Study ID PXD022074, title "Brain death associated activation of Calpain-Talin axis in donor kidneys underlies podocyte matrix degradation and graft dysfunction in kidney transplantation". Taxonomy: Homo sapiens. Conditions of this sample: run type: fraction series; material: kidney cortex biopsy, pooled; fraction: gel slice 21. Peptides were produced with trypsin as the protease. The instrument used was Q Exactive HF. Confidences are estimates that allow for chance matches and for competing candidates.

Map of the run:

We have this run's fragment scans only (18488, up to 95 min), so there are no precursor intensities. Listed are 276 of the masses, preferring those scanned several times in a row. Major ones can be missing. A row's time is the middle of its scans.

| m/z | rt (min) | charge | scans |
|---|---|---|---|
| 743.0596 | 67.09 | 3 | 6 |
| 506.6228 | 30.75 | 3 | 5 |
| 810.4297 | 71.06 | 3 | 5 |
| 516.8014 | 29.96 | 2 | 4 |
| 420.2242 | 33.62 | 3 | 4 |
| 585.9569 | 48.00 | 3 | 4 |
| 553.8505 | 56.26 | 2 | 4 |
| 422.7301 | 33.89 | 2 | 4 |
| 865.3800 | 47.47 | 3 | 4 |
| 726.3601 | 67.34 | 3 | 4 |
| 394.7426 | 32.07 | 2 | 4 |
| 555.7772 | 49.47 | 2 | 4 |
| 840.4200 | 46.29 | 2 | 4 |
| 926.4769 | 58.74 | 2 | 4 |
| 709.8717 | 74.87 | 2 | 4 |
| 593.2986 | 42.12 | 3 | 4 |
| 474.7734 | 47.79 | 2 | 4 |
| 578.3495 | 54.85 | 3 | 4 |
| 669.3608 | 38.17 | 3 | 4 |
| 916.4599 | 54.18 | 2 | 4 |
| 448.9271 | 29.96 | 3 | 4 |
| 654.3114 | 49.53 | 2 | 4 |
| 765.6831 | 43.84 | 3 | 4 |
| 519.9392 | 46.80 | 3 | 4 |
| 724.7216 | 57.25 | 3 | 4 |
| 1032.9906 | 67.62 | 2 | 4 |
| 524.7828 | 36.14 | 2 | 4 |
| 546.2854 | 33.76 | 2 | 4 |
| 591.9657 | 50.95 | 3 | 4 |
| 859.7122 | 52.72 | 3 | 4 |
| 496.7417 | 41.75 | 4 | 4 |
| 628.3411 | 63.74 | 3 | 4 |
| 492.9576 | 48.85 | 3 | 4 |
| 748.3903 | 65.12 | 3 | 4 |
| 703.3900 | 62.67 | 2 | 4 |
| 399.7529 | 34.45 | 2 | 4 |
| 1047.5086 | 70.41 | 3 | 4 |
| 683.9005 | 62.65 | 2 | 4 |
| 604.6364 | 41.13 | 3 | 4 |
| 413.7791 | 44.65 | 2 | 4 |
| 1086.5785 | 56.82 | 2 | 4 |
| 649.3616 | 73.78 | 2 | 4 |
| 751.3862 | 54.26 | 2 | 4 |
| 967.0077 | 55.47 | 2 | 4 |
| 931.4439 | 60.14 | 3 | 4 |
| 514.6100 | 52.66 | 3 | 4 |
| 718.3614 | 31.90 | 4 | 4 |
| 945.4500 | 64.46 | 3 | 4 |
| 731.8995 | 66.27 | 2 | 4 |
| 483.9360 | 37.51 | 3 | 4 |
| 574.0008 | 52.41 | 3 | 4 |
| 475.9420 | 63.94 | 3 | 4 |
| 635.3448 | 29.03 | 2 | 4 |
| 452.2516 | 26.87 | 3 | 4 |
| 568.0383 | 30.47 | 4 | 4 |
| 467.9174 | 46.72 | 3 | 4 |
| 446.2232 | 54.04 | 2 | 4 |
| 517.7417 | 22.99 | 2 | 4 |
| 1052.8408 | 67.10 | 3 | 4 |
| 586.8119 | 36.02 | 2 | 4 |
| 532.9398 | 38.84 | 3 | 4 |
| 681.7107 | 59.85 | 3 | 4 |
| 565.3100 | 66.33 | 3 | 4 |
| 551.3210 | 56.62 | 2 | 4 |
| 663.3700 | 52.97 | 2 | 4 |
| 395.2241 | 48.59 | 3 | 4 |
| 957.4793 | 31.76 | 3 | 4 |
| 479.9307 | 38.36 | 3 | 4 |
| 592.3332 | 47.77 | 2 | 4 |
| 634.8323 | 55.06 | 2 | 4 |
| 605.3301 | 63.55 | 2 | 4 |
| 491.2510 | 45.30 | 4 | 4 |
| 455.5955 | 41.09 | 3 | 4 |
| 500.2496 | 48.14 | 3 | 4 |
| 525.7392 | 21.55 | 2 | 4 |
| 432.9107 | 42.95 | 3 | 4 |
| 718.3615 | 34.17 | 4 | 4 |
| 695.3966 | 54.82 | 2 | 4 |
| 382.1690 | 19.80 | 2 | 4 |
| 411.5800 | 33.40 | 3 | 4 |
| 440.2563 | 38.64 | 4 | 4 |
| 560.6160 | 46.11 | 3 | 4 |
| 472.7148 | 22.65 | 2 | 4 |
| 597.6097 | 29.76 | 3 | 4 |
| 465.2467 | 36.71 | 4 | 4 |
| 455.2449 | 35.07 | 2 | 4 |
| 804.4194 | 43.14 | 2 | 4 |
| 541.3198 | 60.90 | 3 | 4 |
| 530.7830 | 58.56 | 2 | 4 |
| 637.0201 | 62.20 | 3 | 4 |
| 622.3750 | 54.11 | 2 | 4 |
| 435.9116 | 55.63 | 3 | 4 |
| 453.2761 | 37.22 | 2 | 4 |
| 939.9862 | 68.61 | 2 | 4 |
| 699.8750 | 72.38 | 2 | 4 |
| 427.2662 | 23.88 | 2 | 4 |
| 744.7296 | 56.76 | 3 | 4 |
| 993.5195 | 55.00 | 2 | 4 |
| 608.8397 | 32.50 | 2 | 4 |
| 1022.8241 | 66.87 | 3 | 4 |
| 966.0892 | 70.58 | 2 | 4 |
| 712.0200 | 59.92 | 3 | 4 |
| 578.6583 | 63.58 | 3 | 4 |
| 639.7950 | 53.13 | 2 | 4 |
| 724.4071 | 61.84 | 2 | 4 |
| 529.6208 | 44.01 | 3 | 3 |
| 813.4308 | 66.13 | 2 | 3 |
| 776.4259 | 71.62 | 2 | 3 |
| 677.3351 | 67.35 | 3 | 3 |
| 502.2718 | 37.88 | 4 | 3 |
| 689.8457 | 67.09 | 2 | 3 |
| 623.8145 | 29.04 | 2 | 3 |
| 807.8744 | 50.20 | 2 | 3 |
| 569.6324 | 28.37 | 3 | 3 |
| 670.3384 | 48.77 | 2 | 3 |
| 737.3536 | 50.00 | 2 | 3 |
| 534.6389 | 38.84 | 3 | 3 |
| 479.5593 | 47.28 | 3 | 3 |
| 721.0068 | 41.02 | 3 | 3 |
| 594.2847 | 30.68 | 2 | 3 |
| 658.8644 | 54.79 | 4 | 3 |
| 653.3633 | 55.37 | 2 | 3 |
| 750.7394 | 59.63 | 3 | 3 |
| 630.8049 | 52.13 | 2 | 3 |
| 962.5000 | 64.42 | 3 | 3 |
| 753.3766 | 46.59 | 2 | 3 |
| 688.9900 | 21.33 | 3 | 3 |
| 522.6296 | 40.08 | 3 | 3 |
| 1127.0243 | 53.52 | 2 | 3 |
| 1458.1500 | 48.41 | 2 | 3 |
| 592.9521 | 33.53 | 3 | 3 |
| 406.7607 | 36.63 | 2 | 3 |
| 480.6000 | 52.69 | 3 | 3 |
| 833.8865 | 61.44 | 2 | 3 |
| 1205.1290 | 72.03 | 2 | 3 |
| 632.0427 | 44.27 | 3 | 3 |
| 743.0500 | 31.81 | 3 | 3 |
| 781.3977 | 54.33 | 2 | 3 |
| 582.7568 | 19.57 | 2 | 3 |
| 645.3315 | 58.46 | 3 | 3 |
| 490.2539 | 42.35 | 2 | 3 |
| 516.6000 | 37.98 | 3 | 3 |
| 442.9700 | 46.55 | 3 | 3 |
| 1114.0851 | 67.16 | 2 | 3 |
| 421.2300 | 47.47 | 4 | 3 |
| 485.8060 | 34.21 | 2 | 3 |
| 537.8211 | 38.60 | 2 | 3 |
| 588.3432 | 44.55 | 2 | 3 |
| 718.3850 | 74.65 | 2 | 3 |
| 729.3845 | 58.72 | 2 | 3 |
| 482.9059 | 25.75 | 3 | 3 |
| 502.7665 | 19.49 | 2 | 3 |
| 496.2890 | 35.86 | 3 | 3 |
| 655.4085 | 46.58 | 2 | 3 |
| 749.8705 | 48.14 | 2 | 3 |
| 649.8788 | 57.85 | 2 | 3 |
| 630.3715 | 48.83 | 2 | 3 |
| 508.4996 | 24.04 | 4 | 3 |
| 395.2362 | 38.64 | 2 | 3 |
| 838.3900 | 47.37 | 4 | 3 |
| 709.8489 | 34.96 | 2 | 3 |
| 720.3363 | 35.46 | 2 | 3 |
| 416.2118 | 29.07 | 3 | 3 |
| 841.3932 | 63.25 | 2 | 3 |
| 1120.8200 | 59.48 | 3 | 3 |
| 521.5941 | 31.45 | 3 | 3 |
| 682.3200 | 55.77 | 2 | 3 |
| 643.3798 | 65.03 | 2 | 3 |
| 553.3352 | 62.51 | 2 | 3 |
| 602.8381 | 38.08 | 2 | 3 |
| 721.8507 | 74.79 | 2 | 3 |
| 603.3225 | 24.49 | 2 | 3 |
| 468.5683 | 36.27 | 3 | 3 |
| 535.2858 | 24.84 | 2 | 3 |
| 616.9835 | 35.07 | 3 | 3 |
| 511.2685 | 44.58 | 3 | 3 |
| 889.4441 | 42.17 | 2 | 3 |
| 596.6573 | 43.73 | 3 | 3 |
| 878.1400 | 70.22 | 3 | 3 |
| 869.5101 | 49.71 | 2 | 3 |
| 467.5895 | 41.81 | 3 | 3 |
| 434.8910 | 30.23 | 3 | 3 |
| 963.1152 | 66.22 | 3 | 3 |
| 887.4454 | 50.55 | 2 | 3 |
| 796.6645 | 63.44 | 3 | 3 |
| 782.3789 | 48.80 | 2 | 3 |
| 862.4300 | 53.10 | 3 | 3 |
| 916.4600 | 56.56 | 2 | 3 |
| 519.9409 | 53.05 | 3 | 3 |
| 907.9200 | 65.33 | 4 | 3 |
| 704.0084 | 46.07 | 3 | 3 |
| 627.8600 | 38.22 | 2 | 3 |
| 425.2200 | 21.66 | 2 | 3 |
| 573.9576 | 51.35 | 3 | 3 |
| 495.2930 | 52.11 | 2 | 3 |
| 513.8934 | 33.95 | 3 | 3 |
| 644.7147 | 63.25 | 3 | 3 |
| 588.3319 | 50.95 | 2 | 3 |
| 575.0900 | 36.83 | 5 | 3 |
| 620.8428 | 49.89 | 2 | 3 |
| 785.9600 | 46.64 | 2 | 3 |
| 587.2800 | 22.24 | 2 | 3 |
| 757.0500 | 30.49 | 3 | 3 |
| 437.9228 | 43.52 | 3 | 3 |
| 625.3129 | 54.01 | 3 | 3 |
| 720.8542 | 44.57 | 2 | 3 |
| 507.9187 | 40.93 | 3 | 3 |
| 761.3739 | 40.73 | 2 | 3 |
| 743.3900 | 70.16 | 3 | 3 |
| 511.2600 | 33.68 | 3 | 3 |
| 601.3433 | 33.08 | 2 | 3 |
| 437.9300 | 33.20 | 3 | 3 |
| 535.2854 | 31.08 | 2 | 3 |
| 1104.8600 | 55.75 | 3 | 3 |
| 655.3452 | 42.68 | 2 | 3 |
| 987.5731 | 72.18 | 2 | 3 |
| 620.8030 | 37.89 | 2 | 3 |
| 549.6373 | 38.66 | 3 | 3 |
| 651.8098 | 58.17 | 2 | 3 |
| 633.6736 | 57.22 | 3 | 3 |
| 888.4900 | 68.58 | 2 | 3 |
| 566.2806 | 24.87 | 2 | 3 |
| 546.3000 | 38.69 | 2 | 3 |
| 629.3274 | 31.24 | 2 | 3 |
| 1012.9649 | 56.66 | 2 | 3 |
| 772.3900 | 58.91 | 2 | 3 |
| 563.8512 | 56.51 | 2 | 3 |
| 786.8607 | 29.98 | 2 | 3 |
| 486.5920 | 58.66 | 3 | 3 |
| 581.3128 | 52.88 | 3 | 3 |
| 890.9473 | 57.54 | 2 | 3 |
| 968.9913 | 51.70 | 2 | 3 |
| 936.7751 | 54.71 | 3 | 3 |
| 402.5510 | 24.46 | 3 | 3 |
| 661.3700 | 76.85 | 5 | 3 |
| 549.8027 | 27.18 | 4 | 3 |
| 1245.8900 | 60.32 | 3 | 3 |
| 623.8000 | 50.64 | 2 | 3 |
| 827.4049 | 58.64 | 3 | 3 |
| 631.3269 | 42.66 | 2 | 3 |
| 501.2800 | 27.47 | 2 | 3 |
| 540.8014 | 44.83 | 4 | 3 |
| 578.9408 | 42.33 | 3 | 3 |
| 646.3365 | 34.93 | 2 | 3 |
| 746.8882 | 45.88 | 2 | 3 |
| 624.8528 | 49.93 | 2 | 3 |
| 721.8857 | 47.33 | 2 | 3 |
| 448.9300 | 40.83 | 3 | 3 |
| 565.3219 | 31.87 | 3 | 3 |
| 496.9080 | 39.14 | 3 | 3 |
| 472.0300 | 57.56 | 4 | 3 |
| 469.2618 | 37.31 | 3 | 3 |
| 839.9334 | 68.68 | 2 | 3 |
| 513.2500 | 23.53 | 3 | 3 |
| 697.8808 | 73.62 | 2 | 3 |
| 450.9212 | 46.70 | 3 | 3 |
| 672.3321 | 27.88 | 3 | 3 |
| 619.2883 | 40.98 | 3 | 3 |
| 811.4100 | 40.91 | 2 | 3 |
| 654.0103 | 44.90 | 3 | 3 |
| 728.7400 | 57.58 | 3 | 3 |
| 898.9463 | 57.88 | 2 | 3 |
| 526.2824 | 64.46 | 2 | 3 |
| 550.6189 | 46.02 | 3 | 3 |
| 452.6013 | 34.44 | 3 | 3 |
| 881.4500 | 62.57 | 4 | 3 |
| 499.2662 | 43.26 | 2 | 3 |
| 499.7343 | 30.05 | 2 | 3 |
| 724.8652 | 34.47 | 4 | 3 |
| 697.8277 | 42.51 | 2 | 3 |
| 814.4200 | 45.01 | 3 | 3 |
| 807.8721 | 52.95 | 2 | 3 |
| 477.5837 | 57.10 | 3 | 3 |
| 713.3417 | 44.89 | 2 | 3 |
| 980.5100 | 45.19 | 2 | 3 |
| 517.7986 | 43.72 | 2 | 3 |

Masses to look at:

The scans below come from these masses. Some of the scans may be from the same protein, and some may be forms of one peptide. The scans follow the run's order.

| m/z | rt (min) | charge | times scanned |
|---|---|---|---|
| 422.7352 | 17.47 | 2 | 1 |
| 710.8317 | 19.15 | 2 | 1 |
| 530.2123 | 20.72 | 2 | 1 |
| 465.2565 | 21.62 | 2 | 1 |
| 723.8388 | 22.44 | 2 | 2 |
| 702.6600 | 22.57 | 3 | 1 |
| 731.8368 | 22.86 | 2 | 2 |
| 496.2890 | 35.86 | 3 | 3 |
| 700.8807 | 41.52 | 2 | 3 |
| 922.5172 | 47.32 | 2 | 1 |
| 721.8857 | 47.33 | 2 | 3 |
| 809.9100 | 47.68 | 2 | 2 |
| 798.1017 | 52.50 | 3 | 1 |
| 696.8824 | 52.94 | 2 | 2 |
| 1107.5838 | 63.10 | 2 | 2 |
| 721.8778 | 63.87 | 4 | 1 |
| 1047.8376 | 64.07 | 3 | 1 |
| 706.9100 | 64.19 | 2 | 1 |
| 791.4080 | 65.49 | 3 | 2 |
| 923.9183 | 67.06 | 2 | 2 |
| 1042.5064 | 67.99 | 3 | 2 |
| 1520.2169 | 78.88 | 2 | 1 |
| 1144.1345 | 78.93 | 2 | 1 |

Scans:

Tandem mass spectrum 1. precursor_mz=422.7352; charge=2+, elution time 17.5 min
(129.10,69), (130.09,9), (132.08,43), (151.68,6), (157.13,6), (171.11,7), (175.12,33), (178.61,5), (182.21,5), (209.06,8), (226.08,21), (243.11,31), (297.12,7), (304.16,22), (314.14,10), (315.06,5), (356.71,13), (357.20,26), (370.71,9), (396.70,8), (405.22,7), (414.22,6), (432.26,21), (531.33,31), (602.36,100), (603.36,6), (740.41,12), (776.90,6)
Best match: NQAVKER - 0.99
Protein: Actin-related protein 2/3 complex subunit 5-like protein (ARPC5L, Q9BPX5)
Assignments: [(171.11, "int AV"), (175.12, "y1"), (226.08, "b2-NH3"), (243.11, "b2"), (297.12, "b3-NH3"), (304.16, "y2"), (314.14, "b3"), (356.71, "y6-H2O++"), (357.20, "y6-NH3++"), (414.22, "parent-NH3++"), (432.26, "y3"), (531.33, "y4"), (602.36, "y5")]

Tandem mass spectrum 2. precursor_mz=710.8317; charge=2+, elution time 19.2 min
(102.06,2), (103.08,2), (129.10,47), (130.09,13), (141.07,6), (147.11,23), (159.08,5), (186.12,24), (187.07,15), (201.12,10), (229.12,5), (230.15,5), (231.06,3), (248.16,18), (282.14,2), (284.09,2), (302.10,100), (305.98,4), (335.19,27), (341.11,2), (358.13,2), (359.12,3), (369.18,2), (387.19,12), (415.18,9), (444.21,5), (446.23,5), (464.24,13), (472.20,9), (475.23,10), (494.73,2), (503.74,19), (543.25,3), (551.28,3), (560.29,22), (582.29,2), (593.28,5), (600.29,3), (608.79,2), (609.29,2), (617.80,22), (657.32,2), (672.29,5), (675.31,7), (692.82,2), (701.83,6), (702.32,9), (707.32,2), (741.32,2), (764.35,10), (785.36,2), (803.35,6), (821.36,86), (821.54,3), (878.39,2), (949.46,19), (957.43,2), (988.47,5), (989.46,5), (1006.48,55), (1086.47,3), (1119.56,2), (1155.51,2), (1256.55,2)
Best match: ADDLGKGGNEESTK - 0.99
Protein: Superoxide dismutase [Cu-Zn] (SOD1, P00441)
Assignments: [(102.06, "immonium E"), (129.10, "y1-H2O"), (130.09, "y1-NH3"), (147.11, "y1"), (159.08, "a2"), (186.12, "int GK"), (187.07, "b2"), (201.12, "int DL-CO"), (229.12, "int DL"), (230.15, "y2-H2O"), (231.06, "int DD"), (248.16, "y2"), (284.09, "b3-H2O"), (302.10, "b3"), (335.19, "y3"), (358.13, "int GGNE"), (387.19, "a4"), (415.18, "b4"), (444.21, "a5"), (446.23, "y4-H2O"), (464.24, "y4"), (472.20, "b5"), (475.23, "y9++"), (494.73, "y10-H2O++"), (503.74, "y10++"), (551.28, "y11-H2O++"), (560.29, "y11++"), (582.29, "b6-H2O"), (593.28, "y5"), (608.79, "y12-H2O++"), (609.29, "y12-NH3++"), (617.80, "y12++"), (657.32, "b7"), (675.31, "y13++"), (701.83, "parent-H2O++"), (702.32, "parent-NH3++"), (707.32, "y6"), (764.35, "y7"), (803.35, "y8-H2O"), (821.36, "y8"), (949.46, "y9"), (957.43, "b10"), (988.47, "y10-H2O"), (989.46, "y10-NH3"), (1006.48, "y10"), (1086.47, "b11"), (1119.56, "y11"), (1256.55, "b13-H2O")]

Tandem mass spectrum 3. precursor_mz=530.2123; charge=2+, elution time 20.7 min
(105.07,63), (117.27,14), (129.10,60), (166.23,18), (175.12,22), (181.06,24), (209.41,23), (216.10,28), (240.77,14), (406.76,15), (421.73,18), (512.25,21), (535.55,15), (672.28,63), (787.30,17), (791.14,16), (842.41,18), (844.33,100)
Best match: SQGDC(+57.02)SYSR - 0.99
Protein: DnaJ homolog subfamily C member 30, mitochondrial (DNAJC30, Q96LL9)
Assignments: [(175.12, "y1"), (216.10, "b2"), (512.25, "y4"), (672.28, "y5"), (787.30, "y6"), (844.33, "y7")]

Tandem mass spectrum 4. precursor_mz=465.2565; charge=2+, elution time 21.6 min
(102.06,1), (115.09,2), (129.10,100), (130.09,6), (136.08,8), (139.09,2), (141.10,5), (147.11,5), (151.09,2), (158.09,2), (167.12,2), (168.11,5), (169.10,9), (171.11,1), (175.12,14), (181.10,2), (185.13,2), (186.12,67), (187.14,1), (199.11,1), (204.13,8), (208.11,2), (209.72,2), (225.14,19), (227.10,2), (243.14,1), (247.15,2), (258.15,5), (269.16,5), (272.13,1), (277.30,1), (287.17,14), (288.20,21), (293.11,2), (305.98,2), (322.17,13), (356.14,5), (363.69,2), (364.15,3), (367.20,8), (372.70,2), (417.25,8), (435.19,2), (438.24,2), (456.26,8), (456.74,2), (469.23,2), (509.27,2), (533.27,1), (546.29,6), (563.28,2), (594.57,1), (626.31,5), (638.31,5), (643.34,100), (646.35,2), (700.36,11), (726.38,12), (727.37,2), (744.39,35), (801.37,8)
Best match: GKTPEEIR - 0.99
Protein: S-phase kinase-associated protein 1 (SKP1, P63208)
Assignments: [(102.06, "immonium E"), (158.09, "y1-NH3"), (168.11, "b2-H2O"), (169.10, "b2-NH3"), (171.11, "int TP-CO"), (175.12, "y1"), (181.10, "int TP-H2O"), (186.12, "b2"), (199.11, "int TP"), (227.10, "int PE"), (269.16, "b3-H2O"), (287.17, "b3"), (288.20, "y2"), (322.17, "y5++"), (356.14, "int PEE"), (363.69, "y6-H2O++"), (367.20, "b4-NH3"), (372.70, "y6++"), (417.25, "y3"), (456.74, "parent-NH3++"), (469.23, "int PEEI"), (546.29, "y4"), (626.31, "y5-NH3"), (643.34, "y5"), (726.38, "y6-H2O"), (744.39, "y6")]
Further peaks fit a co-eluting peptide: KYEAAYGK (2+), giving y1 147.11, y2 204.13, y4 438.24, y5 509.27, b5 563.28, y7 801.37

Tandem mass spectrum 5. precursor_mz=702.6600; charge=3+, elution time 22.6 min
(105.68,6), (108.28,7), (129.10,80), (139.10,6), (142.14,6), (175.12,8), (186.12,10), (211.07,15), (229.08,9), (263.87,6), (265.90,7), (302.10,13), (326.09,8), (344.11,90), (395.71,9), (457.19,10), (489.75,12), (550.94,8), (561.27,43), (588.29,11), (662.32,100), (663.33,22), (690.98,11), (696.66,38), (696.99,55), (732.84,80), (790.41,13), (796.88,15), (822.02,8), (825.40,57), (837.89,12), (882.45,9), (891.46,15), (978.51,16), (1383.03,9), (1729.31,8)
Best match: (+42.01)-ADDLGKGGNEESTKTGNAGSR - 0.85; or other - 0.15
Protein: Superoxide dismutase [Cu-Zn] (SOD1, P00441)
Assignments: [(175.12, "y1"), (186.12, "int GK"), (211.07, "b2-H2O"), (229.08, "b2"), (326.09, "b3-H2O"), (344.11, "b3"), (395.71, "y8++"), (457.19, "b4"), (489.75, "y10++"), (561.27, "y6"), (588.29, "y18+++"), (662.32, "y7"), (696.66, "parent-H2O+++"), (696.99, "parent-NH3+++"), (732.84, "y15++"), (790.41, "y8"), (796.88, "y16++"), (825.40, "y17++"), (891.46, "y9"), (978.51, "y10")]

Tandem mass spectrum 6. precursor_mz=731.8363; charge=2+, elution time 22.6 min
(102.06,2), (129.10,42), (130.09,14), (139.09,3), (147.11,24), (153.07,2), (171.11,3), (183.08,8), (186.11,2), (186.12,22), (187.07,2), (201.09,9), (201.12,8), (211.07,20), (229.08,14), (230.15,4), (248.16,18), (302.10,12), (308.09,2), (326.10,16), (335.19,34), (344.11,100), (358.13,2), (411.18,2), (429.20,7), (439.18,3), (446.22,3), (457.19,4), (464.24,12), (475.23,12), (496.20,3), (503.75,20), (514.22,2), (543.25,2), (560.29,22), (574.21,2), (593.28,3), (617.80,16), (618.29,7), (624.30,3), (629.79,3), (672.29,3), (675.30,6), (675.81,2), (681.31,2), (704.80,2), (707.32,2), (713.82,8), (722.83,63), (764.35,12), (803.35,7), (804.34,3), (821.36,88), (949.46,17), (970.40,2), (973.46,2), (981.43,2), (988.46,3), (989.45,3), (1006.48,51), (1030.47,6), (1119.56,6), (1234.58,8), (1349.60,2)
Relative to scan 2, the neutral mass is about 42.01 Da heavier. Shared peaks include scan 2's y9, y9++, y10, y10++, y11, y11++, y12++ and y13++. Moved by the same mass: scan 2's b2 to 229.08, b3 to 344.11, b4 to 457.19, b5 to 514.22.
Best match: (+42.01)-ADDLGKGGNEESTK - 0.85; or other - 0.15
Protein: Superoxide dismutase [Cu-Zn] (SOD1, P00441)
Assignments: [(102.06, "immonium E"), (129.10, "y1-H2O"), (130.09, "y1-NH3"), (147.11, "y1"), (171.11, "int LG"), (186.12, "int GK"), (201.09, "a2"), (211.07, "b2-H2O"), (229.08, "b2"), (230.15, "y2-H2O"), (248.16, "y2"), (326.10, "b3-H2O"), (335.19, "y3"), (344.11, "b3"), (411.18, "y8++"), (429.20, "a4"), (439.18, "b4-H2O"), (446.22, "y4-H2O"), (457.19, "b4"), (464.24, "y4"), (475.23, "y9++"), (496.20, "b5-H2O"), (503.75, "y10++"), (514.22, "b5"), (560.29, "y11++"), (593.28, "y5"), (617.80, "y12++"), (624.30, "b6-H2O"), (675.30, "y13++"), (681.31, "b7-H2O"), (707.32, "y6"), (722.83, "parent-H2O++"), (764.35, "y7"), (803.35, "y8-H2O"), (804.34, "y8-NH3"), (821.36, "y8"), (949.46, "y9"), (981.43, "b10-H2O"), (988.46, "y10-H2O"), (989.45, "y10-NH3"), (1006.48, "y10"), (1119.56, "y11"), (1234.58, "y12"), (1349.60, "y13")]

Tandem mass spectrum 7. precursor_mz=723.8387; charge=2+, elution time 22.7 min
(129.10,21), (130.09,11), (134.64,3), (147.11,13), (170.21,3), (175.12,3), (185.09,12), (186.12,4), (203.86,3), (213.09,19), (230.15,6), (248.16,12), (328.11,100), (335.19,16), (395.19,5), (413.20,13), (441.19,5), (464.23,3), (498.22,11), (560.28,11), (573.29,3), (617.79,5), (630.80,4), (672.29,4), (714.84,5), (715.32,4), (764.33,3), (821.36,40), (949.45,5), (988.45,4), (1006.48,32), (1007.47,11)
Compared with scan 2, the neutral mass is about 26.01 Da heavier. The peaks in common include scan 2's y2, y3, y4, y8, y9, y10, y11++ and y12++. Shifted by that mass: that scan's b2 to 213.09, b3 to 328.11, b4 to 441.19, b5 to 498.22.
Best match: (+26.02)-ADDLGKGGNEESTK - 0.90
Protein: Superoxide dismutase [Cu-Zn] (SOD1, P00441)
Assignments: [(129.10, "y1-H2O"), (130.09, "y1-NH3"), (147.11, "y1"), (185.09, "a2"), (186.12, "int GK"), (213.09, "b2"), (230.15, "y2-H2O"), (248.16, "y2"), (328.11, "b3"), (335.19, "y3"), (413.20, "a4"), (441.19, "b4"), (464.23, "y4"), (498.22, "b5"), (560.28, "y11++"), (617.79, "y12++"), (714.84, "parent-H2O++"), (715.32, "parent-NH3++"), (821.36, "y8"), (949.45, "y9"), (1006.48, "y10")]

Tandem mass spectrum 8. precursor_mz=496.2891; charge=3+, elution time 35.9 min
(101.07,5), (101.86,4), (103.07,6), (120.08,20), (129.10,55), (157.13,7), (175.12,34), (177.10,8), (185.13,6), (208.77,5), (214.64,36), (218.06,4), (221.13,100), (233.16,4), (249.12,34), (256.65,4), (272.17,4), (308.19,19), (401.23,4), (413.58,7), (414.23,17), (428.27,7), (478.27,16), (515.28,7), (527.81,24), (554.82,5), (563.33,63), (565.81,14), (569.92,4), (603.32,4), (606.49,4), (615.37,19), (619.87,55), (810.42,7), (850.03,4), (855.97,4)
Best match: TFLAVKPDGVQRR - 0.99
Protein: Nucleoside diphosphate kinase 3 (NME3, Q13232)
Assignments: [(101.07, "immonium Q"), (120.08, "immonium F"), (157.13, "int LA-CO"), (175.12, "y1"), (185.13, "int LA"), (221.13, "a2"), (249.12, "b2"), (308.19, "y5++"), (413.58, "y11+++"), (414.23, "y7++"), (478.27, "y8++"), (527.81, "y9++"), (554.82, "y10-NH3++"), (563.33, "y10++"), (615.37, "y5"), (619.87, "y11++"), (810.42, "y7-NH3")]

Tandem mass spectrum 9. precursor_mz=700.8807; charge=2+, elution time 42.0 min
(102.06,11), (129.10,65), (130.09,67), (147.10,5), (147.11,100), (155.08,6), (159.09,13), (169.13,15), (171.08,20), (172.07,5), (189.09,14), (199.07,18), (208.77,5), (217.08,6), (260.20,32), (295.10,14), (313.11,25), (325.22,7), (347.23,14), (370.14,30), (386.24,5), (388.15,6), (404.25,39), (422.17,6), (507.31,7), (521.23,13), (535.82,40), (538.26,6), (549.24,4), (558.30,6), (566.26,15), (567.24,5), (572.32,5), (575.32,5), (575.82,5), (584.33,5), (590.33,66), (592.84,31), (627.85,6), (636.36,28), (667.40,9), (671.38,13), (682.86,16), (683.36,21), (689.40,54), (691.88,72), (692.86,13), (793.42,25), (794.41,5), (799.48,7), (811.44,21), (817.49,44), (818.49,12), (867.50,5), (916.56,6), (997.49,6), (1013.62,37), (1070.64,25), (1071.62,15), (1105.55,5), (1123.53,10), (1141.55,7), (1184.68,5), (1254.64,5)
Best match: ESNGPVKVWGSIK - 0.99
Protein: Superoxide dismutase [Cu-Zn] (SOD1, P00441)
Assignments: [(102.06, "a1"), (129.10, "y1-H2O"), (130.09, "y1-NH3"), (147.11, "y1"), (155.08, "int GP"), (159.09, "immonium W"), (172.07, "int NG"), (189.09, "a2"), (199.07, "b2-H2O"), (217.08, "b2"), (260.20, "y2"), (313.11, "b3-H2O"), (325.22, "int PVK"), (347.23, "y3"), (370.14, "b4-H2O"), (386.24, "y4-H2O"), (388.15, "b4"), (404.25, "y4"), (507.31, "y9++"), (535.82, "y10++"), (566.26, "b6-H2O"), (567.24, "b6-NH3"), (572.32, "y5-H2O"), (584.33, "y11-NH3++"), (590.33, "y5"), (592.84, "y11++"), (627.85, "y12-NH3++"), (636.36, "y12++"), (671.38, "y6-H2O"), (689.40, "y6"), (691.88, "parent-H2O++"), (793.42, "b8-H2O"), (794.41, "b8-NH3"), (799.48, "y7-H2O"), (811.44, "b8"), (817.49, "y7"), (916.56, "y8"), (1013.62, "y9"), (1070.64, "y10"), (1141.55, "b11"), (1184.68, "y11"), (1254.64, "b12")]

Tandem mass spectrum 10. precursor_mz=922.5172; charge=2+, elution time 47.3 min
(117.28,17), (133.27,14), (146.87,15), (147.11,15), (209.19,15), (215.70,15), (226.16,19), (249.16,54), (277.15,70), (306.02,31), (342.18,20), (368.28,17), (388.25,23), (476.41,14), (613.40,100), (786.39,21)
Best match: IYVGNASVAQDIPKLQK - 0.90
Protein: Dual specificity protein phosphatase 3 (DUSP3, P51452)
Assignments: [(147.11, "y1"), (226.16, "int PK"), (249.16, "a2"), (277.15, "b2"), (342.18, "int VGNA"), (388.25, "y3"), (613.40, "y5")]

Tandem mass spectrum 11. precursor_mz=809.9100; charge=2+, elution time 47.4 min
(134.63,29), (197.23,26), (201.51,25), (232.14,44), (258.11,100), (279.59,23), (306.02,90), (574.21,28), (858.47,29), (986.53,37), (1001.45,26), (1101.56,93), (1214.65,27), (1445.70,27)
Best match: AADFIDQALAQKN(+0.98)GR - 0.90
Protein: Dual specificity protein phosphatase 3 (DUSP3, P51452)
Assignments: [(232.14, "y2"), (258.11, "b3"), (858.47, "y8"), (986.53, "y9"), (1101.56, "y10"), (1214.65, "y11")]

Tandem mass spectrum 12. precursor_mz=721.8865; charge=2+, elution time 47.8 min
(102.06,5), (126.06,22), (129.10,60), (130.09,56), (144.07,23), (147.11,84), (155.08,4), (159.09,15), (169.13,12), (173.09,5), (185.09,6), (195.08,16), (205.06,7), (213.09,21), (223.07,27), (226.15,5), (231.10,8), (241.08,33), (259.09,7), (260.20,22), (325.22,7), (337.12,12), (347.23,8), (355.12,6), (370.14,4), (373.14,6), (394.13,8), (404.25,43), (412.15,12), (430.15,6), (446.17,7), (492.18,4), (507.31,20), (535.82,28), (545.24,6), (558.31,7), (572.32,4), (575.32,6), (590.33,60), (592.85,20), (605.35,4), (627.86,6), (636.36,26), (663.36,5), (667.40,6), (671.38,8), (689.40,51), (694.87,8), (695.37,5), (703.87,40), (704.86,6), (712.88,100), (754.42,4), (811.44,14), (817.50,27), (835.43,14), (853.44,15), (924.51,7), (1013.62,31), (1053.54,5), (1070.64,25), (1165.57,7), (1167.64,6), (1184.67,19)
Compared with scan 9, the neutral mass is about 42.01 Da heavier. Recurring here: that scan's y7, y9, y9++, y10, y10++, y11, y11++ and y12++. Moved by the same mass: scan 9's b2 to 259.09, b4 to 430.15, b8 to 853.44.
Best match: (+42.01)-ESNGPVKVWGSIK - 0.85; or other - 0.15
Protein: Superoxide dismutase [Cu-Zn] (SOD1, P00441)
Assignments: [(102.06, "immonium E"), (129.10, "y1-H2O"), (130.09, "y1-NH3"), (144.07, "a1"), (147.11, "y1"), (155.08, "int GP"), (159.09, "immonium W"), (231.10, "a2"), (241.08, "b2-H2O"), (259.09, "b2"), (260.20, "y2"), (325.22, "int PVK"), (347.23, "y3"), (355.12, "b3-H2O"), (373.14, "b3"), (404.25, "y4"), (412.15, "b4-H2O"), (430.15, "b4"), (507.31, "y9++"), (535.82, "y10++"), (572.32, "y5-H2O"), (590.33, "y5"), (592.85, "y11++"), (636.36, "y12++"), (667.40, "int PVKVWG"), (671.38, "y6-H2O"), (689.40, "y6"), (712.88, "parent-H2O++"), (817.50, "y7"), (835.43, "b8-H2O"), (853.44, "b8"), (1013.62, "y9"), (1070.64, "y10"), (1165.57, "b11-H2O"), (1167.64, "y11-NH3"), (1184.67, "y11")]

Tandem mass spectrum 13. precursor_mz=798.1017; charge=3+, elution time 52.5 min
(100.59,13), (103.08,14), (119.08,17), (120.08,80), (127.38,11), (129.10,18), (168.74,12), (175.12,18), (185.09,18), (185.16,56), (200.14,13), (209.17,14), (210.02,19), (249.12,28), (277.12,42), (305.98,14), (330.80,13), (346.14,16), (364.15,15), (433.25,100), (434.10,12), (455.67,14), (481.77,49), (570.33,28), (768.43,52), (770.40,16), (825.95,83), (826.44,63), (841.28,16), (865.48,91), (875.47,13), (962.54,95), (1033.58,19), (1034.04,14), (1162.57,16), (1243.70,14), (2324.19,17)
Best match: FESIAIAQEKLEAPPPTPGQLR - 0.90
Protein: Transmembrane protein 65 (TMEM65, Q6PI78)
Assignments: [(120.08, "immonium F"), (175.12, "y1"), (249.12, "a2"), (277.12, "b2"), (346.14, "b3-H2O"), (364.15, "b3"), (433.25, "y8++"), (481.77, "y9++"), (570.33, "y5"), (768.43, "y7"), (865.48, "y8"), (962.54, "y9"), (1033.58, "y10")]

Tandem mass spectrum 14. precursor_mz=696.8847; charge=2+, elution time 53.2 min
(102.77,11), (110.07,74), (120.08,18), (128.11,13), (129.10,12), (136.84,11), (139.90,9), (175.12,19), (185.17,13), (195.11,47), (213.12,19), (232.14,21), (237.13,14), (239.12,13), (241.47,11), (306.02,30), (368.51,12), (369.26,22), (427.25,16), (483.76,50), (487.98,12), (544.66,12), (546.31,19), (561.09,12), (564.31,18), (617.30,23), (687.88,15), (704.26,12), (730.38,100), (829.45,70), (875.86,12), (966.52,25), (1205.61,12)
Best match: (+42.01)-LGITHVLNAAEGR - 0.85; or other - 0.15
Protein: Dual specificity protein phosphatase 3 (DUSP3, P51452)
Assignments: [(110.07, "immonium H"), (128.11, "a1"), (175.12, "y1"), (195.11, "b2-H2O"), (213.12, "b2"), (232.14, "y2"), (237.13, "int HV"), (427.25, "b4"), (483.76, "y9++"), (546.31, "b5-H2O"), (564.31, "b5"), (617.30, "y6"), (687.88, "parent-H2O++"), (730.38, "y7"), (829.45, "y8"), (966.52, "y9")]

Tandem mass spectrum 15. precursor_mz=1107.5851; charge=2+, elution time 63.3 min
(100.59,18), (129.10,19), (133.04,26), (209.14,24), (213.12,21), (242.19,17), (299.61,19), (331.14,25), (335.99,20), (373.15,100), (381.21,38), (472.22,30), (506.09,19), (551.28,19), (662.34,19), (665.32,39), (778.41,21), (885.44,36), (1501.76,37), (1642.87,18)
Best match: (+42.01)-AVC(+57.02)VLKGDGPVQGIINFEQK - 0.35; or other - 0.65
Protein: Superoxide dismutase [Cu-Zn] (SOD1, P00441), if the peptide is right
Assignments: [(129.10, "y1-H2O"), (133.04, "immonium C(cam)"), (213.12, "b2"), (242.19, "int LK"), (373.15, "b3"), (472.22, "b4"), (551.28, "y4"), (662.34, "b13++"), (665.32, "y5"), (778.41, "y6"), (885.44, "b8"), (1501.76, "y14")]

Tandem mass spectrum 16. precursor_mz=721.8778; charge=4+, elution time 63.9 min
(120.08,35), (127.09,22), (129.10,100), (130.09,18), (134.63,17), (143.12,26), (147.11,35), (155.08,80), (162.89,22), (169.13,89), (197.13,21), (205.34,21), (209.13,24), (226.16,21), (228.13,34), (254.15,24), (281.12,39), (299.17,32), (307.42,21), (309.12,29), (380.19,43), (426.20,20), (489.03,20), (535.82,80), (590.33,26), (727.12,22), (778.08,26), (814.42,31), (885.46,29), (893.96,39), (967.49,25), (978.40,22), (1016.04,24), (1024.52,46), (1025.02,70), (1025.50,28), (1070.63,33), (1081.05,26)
Against scan 9, this peptide measures about 1483.74 Da heavier. Recurring here: that scan's y1, y5, y10 and y10++.
Best match: GDGPVQGIINFEQKESN(+0.98)GPVKVWGSIK - 0.85; or other - 0.15
Protein: Superoxide dismutase [Cu-Zn] (SOD1, P00441)
Assignments: [(120.08, "immonium F"), (129.10, "y1-H2O"), (130.09, "y1-NH3"), (147.11, "y1"), (254.15, "int GPV"), (299.17, "int QGI"), (309.12, "b4-H2O"), (426.20, "b5"), (535.82, "y10++"), (590.33, "y5"), (885.46, "y16-NH3++"), (893.96, "y16++"), (967.49, "y17++"), (1024.52, "y18++"), (1025.02, "y18++ iso1"), (1025.50, "b20-H2O++"), (1070.63, "y10"), (1081.05, "y19++")]

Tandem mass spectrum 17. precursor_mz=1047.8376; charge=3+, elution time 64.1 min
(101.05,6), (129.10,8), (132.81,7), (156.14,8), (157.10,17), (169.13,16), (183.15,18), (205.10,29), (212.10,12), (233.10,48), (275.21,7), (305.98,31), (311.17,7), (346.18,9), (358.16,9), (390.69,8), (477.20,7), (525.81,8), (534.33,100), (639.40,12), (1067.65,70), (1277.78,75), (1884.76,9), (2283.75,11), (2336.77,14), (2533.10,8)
Best match: TMLEDLGM(+15.99)DDEGDDDPVPLPNVNAAILKK - 0.60; or other - 0.40
Protein: S-phase kinase-associated protein 1 (SKP1, P63208), if the peptide is right
Assignments: [(129.10, "y1-H2O"), (205.10, "a2"), (212.10, "int PN"), (233.10, "b2"), (346.18, "b3"), (358.16, "int LED"), (534.33, "y10++"), (639.40, "y12++"), (1067.65, "y10"), (1277.78, "y12")]

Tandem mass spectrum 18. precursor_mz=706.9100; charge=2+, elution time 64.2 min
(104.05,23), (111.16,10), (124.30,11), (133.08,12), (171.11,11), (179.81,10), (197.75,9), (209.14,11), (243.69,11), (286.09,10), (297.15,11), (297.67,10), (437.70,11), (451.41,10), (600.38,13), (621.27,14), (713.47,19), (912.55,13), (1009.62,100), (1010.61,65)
Best match: LGMTPAQIQALLR picked at isotope +1 - 0.90
Protein: Protein EOLA1 (EOLA1, Q8TE69) (or a close relative)
Assignments: [(104.05, "immonium M"), (171.11, "b2"), (297.15, "int PAQ"), (600.38, "y5"), (713.47, "y6"), (912.55, "y8"), (1009.62, "y9")]

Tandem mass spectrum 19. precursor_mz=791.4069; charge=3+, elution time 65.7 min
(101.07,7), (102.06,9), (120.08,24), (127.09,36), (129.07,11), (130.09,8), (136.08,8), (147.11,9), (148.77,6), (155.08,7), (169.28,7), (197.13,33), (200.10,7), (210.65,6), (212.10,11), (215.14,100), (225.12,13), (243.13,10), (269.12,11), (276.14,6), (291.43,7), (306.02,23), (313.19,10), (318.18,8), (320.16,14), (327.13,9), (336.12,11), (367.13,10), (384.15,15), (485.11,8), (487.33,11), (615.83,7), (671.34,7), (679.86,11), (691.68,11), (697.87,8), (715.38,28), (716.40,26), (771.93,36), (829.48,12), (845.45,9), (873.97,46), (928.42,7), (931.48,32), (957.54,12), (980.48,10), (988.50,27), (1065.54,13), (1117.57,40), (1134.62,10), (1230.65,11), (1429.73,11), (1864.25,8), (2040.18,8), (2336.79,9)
Best match: EIGPNDGFLAQLC(+57.02)QLNDRLAK - 0.99
Protein: Dual specificity protein phosphatase 3 (DUSP3, P51452)
Assignments: [(101.07, "immonium Q"), (102.06, "a1"), (120.08, "immonium F"), (127.09, "int GP-CO"), (130.09, "y1-NH3"), (147.11, "y1"), (155.08, "int GP"), (200.10, "int AQ"), (212.10, "int PN"), (215.14, "a2"), (225.12, "b2-H2O"), (243.13, "b2"), (269.12, "int GPN"), (313.19, "int LAQ"), (327.13, "int PND"), (384.15, "int GPND"), (487.33, "y4"), (615.83, "y10++"), (671.34, "y11-NH3++"), (679.86, "y11++"), (691.68, "y18+++"), (715.38, "y12++"), (716.40, "y6"), (771.93, "y13++"), (829.48, "y7"), (845.45, "y14++"), (873.97, "y15++"), (931.48, "y16++"), (957.54, "y8"), (988.50, "y17++"), (1065.54, "y19++"), (1117.57, "y9"), (1230.65, "y10")]

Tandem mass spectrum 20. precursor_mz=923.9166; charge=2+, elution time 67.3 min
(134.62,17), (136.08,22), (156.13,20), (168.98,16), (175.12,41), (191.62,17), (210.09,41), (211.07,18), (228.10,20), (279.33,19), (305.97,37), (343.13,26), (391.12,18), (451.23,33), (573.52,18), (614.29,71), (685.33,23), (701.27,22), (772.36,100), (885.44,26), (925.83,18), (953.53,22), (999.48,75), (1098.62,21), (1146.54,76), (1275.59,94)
Best match: (+42.01)-ANDTQEFNLSAYFER - 0.75; or other - 0.25
Protein: Dual specificity protein phosphatase 3 (DUSP3, P51452), if the peptide is right
Assignments: [(136.08, "immonium Y"), (175.12, "y1"), (210.09, "b2-H2O"), (211.07, "b2-NH3"), (228.10, "b2"), (343.13, "b3"), (451.23, "y3"), (614.29, "y4"), (685.33, "y5"), (701.27, "b6"), (772.36, "y6"), (885.44, "y7"), (999.48, "y8"), (1146.54, "y9"), (1275.59, "y10")]

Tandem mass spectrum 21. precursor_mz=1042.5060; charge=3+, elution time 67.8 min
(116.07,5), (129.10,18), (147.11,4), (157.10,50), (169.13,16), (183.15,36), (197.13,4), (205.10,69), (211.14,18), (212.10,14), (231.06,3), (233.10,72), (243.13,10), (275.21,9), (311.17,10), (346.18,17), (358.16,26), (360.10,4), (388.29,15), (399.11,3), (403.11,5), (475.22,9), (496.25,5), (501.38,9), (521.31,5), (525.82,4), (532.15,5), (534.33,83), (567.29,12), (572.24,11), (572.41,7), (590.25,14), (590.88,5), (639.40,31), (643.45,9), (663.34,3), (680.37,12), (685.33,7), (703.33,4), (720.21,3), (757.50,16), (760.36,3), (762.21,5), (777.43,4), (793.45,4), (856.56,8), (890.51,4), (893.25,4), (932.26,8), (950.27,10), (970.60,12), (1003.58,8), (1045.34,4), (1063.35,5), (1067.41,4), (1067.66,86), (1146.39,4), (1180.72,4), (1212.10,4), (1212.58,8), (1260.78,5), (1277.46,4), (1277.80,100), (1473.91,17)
Best match: TMLEDLGMDDEGDDDPVPLPNVNAAILKK - 0.99
Protein: S-phase kinase-associated protein 1 (SKP1, P63208)
Assignments: [(129.10, "y1-H2O"), (147.11, "y1"), (169.13, "int PV-CO"), (183.15, "int PL-CO"), (197.13, "int PV"), (205.10, "a2"), (211.14, "int PL"), (212.10, "int PN"), (231.06, "int DD"), (233.10, "b2"), (243.13, "int LE"), (275.21, "y2"), (311.17, "int PNV"), (346.18, "b3"), (358.16, "int LED"), (360.10, "int DDE"), (388.29, "y3"), (403.11, "int GDDD"), (475.22, "b4"), (496.25, "int PNVNA"), (501.38, "y4"), (521.31, "int PLPNV"), (525.82, "y10-NH3++"), (534.33, "y10++"), (567.29, "int PNVNAA"), (572.24, "b5-H2O"), (572.41, "y5"), (590.25, "b5"), (590.88, "y11++"), (639.40, "y12++"), (643.45, "y6"), (685.33, "b6-H2O"), (703.33, "b6"), (757.50, "y7"), (760.36, "b7"), (856.56, "y8"), (970.60, "y9"), (1067.66, "y10"), (1180.72, "y11"), (1212.10, "y23++"), (1260.78, "y12-NH3"), (1277.80, "y12"), (1473.91, "y14")]

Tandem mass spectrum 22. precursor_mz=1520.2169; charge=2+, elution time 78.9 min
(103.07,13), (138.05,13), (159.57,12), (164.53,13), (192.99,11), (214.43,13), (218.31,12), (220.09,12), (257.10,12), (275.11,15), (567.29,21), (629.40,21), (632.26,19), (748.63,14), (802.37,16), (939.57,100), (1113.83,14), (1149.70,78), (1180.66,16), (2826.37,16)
Best match: (+42.01)-TMLEDLGMDDEGDDDPVPLPNVNAAILK - 0.40; or other - 0.60
Protein: S-phase kinase-associated protein 1 (SKP1, P63208), if the peptide is right
Assignments: [(257.10, "b2-H2O"), (275.11, "b2"), (567.29, "int PNVNAA"), (629.40, "y6"), (632.26, "b5"), (802.37, "b7"), (939.57, "y9"), (1149.70, "y11")]

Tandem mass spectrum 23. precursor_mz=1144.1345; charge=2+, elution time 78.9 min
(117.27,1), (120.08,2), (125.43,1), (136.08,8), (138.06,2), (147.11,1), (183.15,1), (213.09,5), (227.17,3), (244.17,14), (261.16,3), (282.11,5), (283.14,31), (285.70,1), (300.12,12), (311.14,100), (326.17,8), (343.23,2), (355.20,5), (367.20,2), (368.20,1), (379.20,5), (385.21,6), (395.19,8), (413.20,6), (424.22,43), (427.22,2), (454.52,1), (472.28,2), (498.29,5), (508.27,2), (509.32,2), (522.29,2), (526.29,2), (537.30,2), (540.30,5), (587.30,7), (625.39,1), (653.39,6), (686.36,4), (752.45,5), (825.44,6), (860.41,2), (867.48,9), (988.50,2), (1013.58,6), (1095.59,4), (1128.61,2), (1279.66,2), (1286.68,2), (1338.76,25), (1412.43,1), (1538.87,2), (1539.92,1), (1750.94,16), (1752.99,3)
Best match: YFILPDSLPLDTLLVDVEPK - 0.90
Protein: Small nuclear ribonucleoprotein Sm D1 (SNRPD1, P62314)
Assignments: [(120.08, "immonium F"), (136.08, "immonium Y"), (147.11, "y1"), (213.09, "int PD"), (227.17, "int IL"), (244.17, "y2"), (261.16, "int FI"), (282.11, "int PDS-H2O"), (283.14, "a2"), (300.12, "int PDS"), (311.14, "b2"), (326.17, "int LPD"), (355.20, "y3-H2O"), (413.20, "int LPDS"), (424.22, "b3"), (427.22, "int PLDT"), (472.28, "y4"), (509.32, "a4"), (537.30, "b4"), (540.30, "int PLDTL"), (587.30, "y5"), (653.39, "int PLDTLL"), (686.36, "y6"), (1013.58, "y9"), (1128.61, "y10"), (1338.76, "y12"), (1538.87, "y14"), (1750.94, "y16")]

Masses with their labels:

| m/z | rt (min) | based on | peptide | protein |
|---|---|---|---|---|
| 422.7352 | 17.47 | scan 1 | NQAVKER | ARPC5L |
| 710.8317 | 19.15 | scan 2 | ADDLGKGGNEESTK | SOD1 |
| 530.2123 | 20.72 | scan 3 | SQGDC(+57.02)SYSR | DNAJC30 |
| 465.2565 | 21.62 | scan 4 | GKTPEEIR | SKP1 |
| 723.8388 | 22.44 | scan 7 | (+26.02)-ADDLGKGGNEESTK | SOD1 |
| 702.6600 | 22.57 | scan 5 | (+42.01)-ADDLGKGGNEESTKTGNAGSR | SOD1 |
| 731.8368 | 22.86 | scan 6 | (+42.01)-ADDLGKGGNEESTK | SOD1 |
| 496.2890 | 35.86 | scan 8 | TFLAVKPDGVQRR | NME3 |
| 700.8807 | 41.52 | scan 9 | ESNGPVKVWGSIK | SOD1 |
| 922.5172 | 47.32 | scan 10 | IYVGNASVAQDIPKLQK | DUSP3 |
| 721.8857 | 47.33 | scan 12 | (+42.01)-ESNGPVKVWGSIK | SOD1 |
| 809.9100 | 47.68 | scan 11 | AADFIDQALAQKN(+0.98)GR | DUSP3 |
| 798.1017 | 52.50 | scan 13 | FESIAIAQEKLEAPPPTPGQLR | TMEM65 |
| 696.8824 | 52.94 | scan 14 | (+42.01)-LGITHVLNAAEGR | DUSP3 |
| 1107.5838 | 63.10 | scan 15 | (+42.01)-AVC(+57.02)VLKGDGPVQGIINFEQK (only a guess) | SOD1, if the peptide is right |
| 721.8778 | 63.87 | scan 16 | GDGPVQGIINFEQKESN(+0.98)GPVKVWGSIK | SOD1 |
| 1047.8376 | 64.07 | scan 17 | TMLEDLGM(+15.99)DDEGDDDPVPLPNVNAAILKK (uncertain) | SKP1, if the peptide is right |
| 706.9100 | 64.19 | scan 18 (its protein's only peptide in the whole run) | LGMTPAQIQALLR picked at isotope +1 | EOLA1 (or a close relative) (rests on one peptide) |
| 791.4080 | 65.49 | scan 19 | EIGPNDGFLAQLC(+57.02)QLNDRLAK | DUSP3 |
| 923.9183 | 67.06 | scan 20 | (+42.01)-ANDTQEFNLSAYFER (uncertain) | DUSP3, if the peptide is right |
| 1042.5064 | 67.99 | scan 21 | TMLEDLGMDDEGDDDPVPLPNVNAAILKK | SKP1 |
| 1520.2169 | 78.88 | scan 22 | (+42.01)-TMLEDLGMDDEGDDDPVPLPNVNAAILK (only a guess) | SKP1, if the peptide is right |
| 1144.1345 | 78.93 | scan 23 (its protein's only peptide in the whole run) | YFILPDSLPLDTLLVDVEPK | SNRPD1 (rests on one peptide) |

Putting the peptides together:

- Scans 2, 5, 6, 7, 9, 12 and 16: 4 peptides of Superoxide dismutase [Cu-Zn] (SOD1, P00441). These scans cover residues 11-37 and 124-144 of its 154 residues. Scan 15 may belong here too.
- Scans 4 and 21: 2 peptides of S-phase kinase-associated protein 1 (SKP1, P63208). These scans cover residues 29-57 and 129-136 of its 163 residues. Scans 17 and 22 may belong here too.
- Scans 10, 11, 14 and 19: 4 peptides of Dual specificity protein phosphatase 3 (DUSP3, P51452). These scans cover residues 37-66, 105-119 and 159-179 of its 185 residues. Scan 20 may belong here too.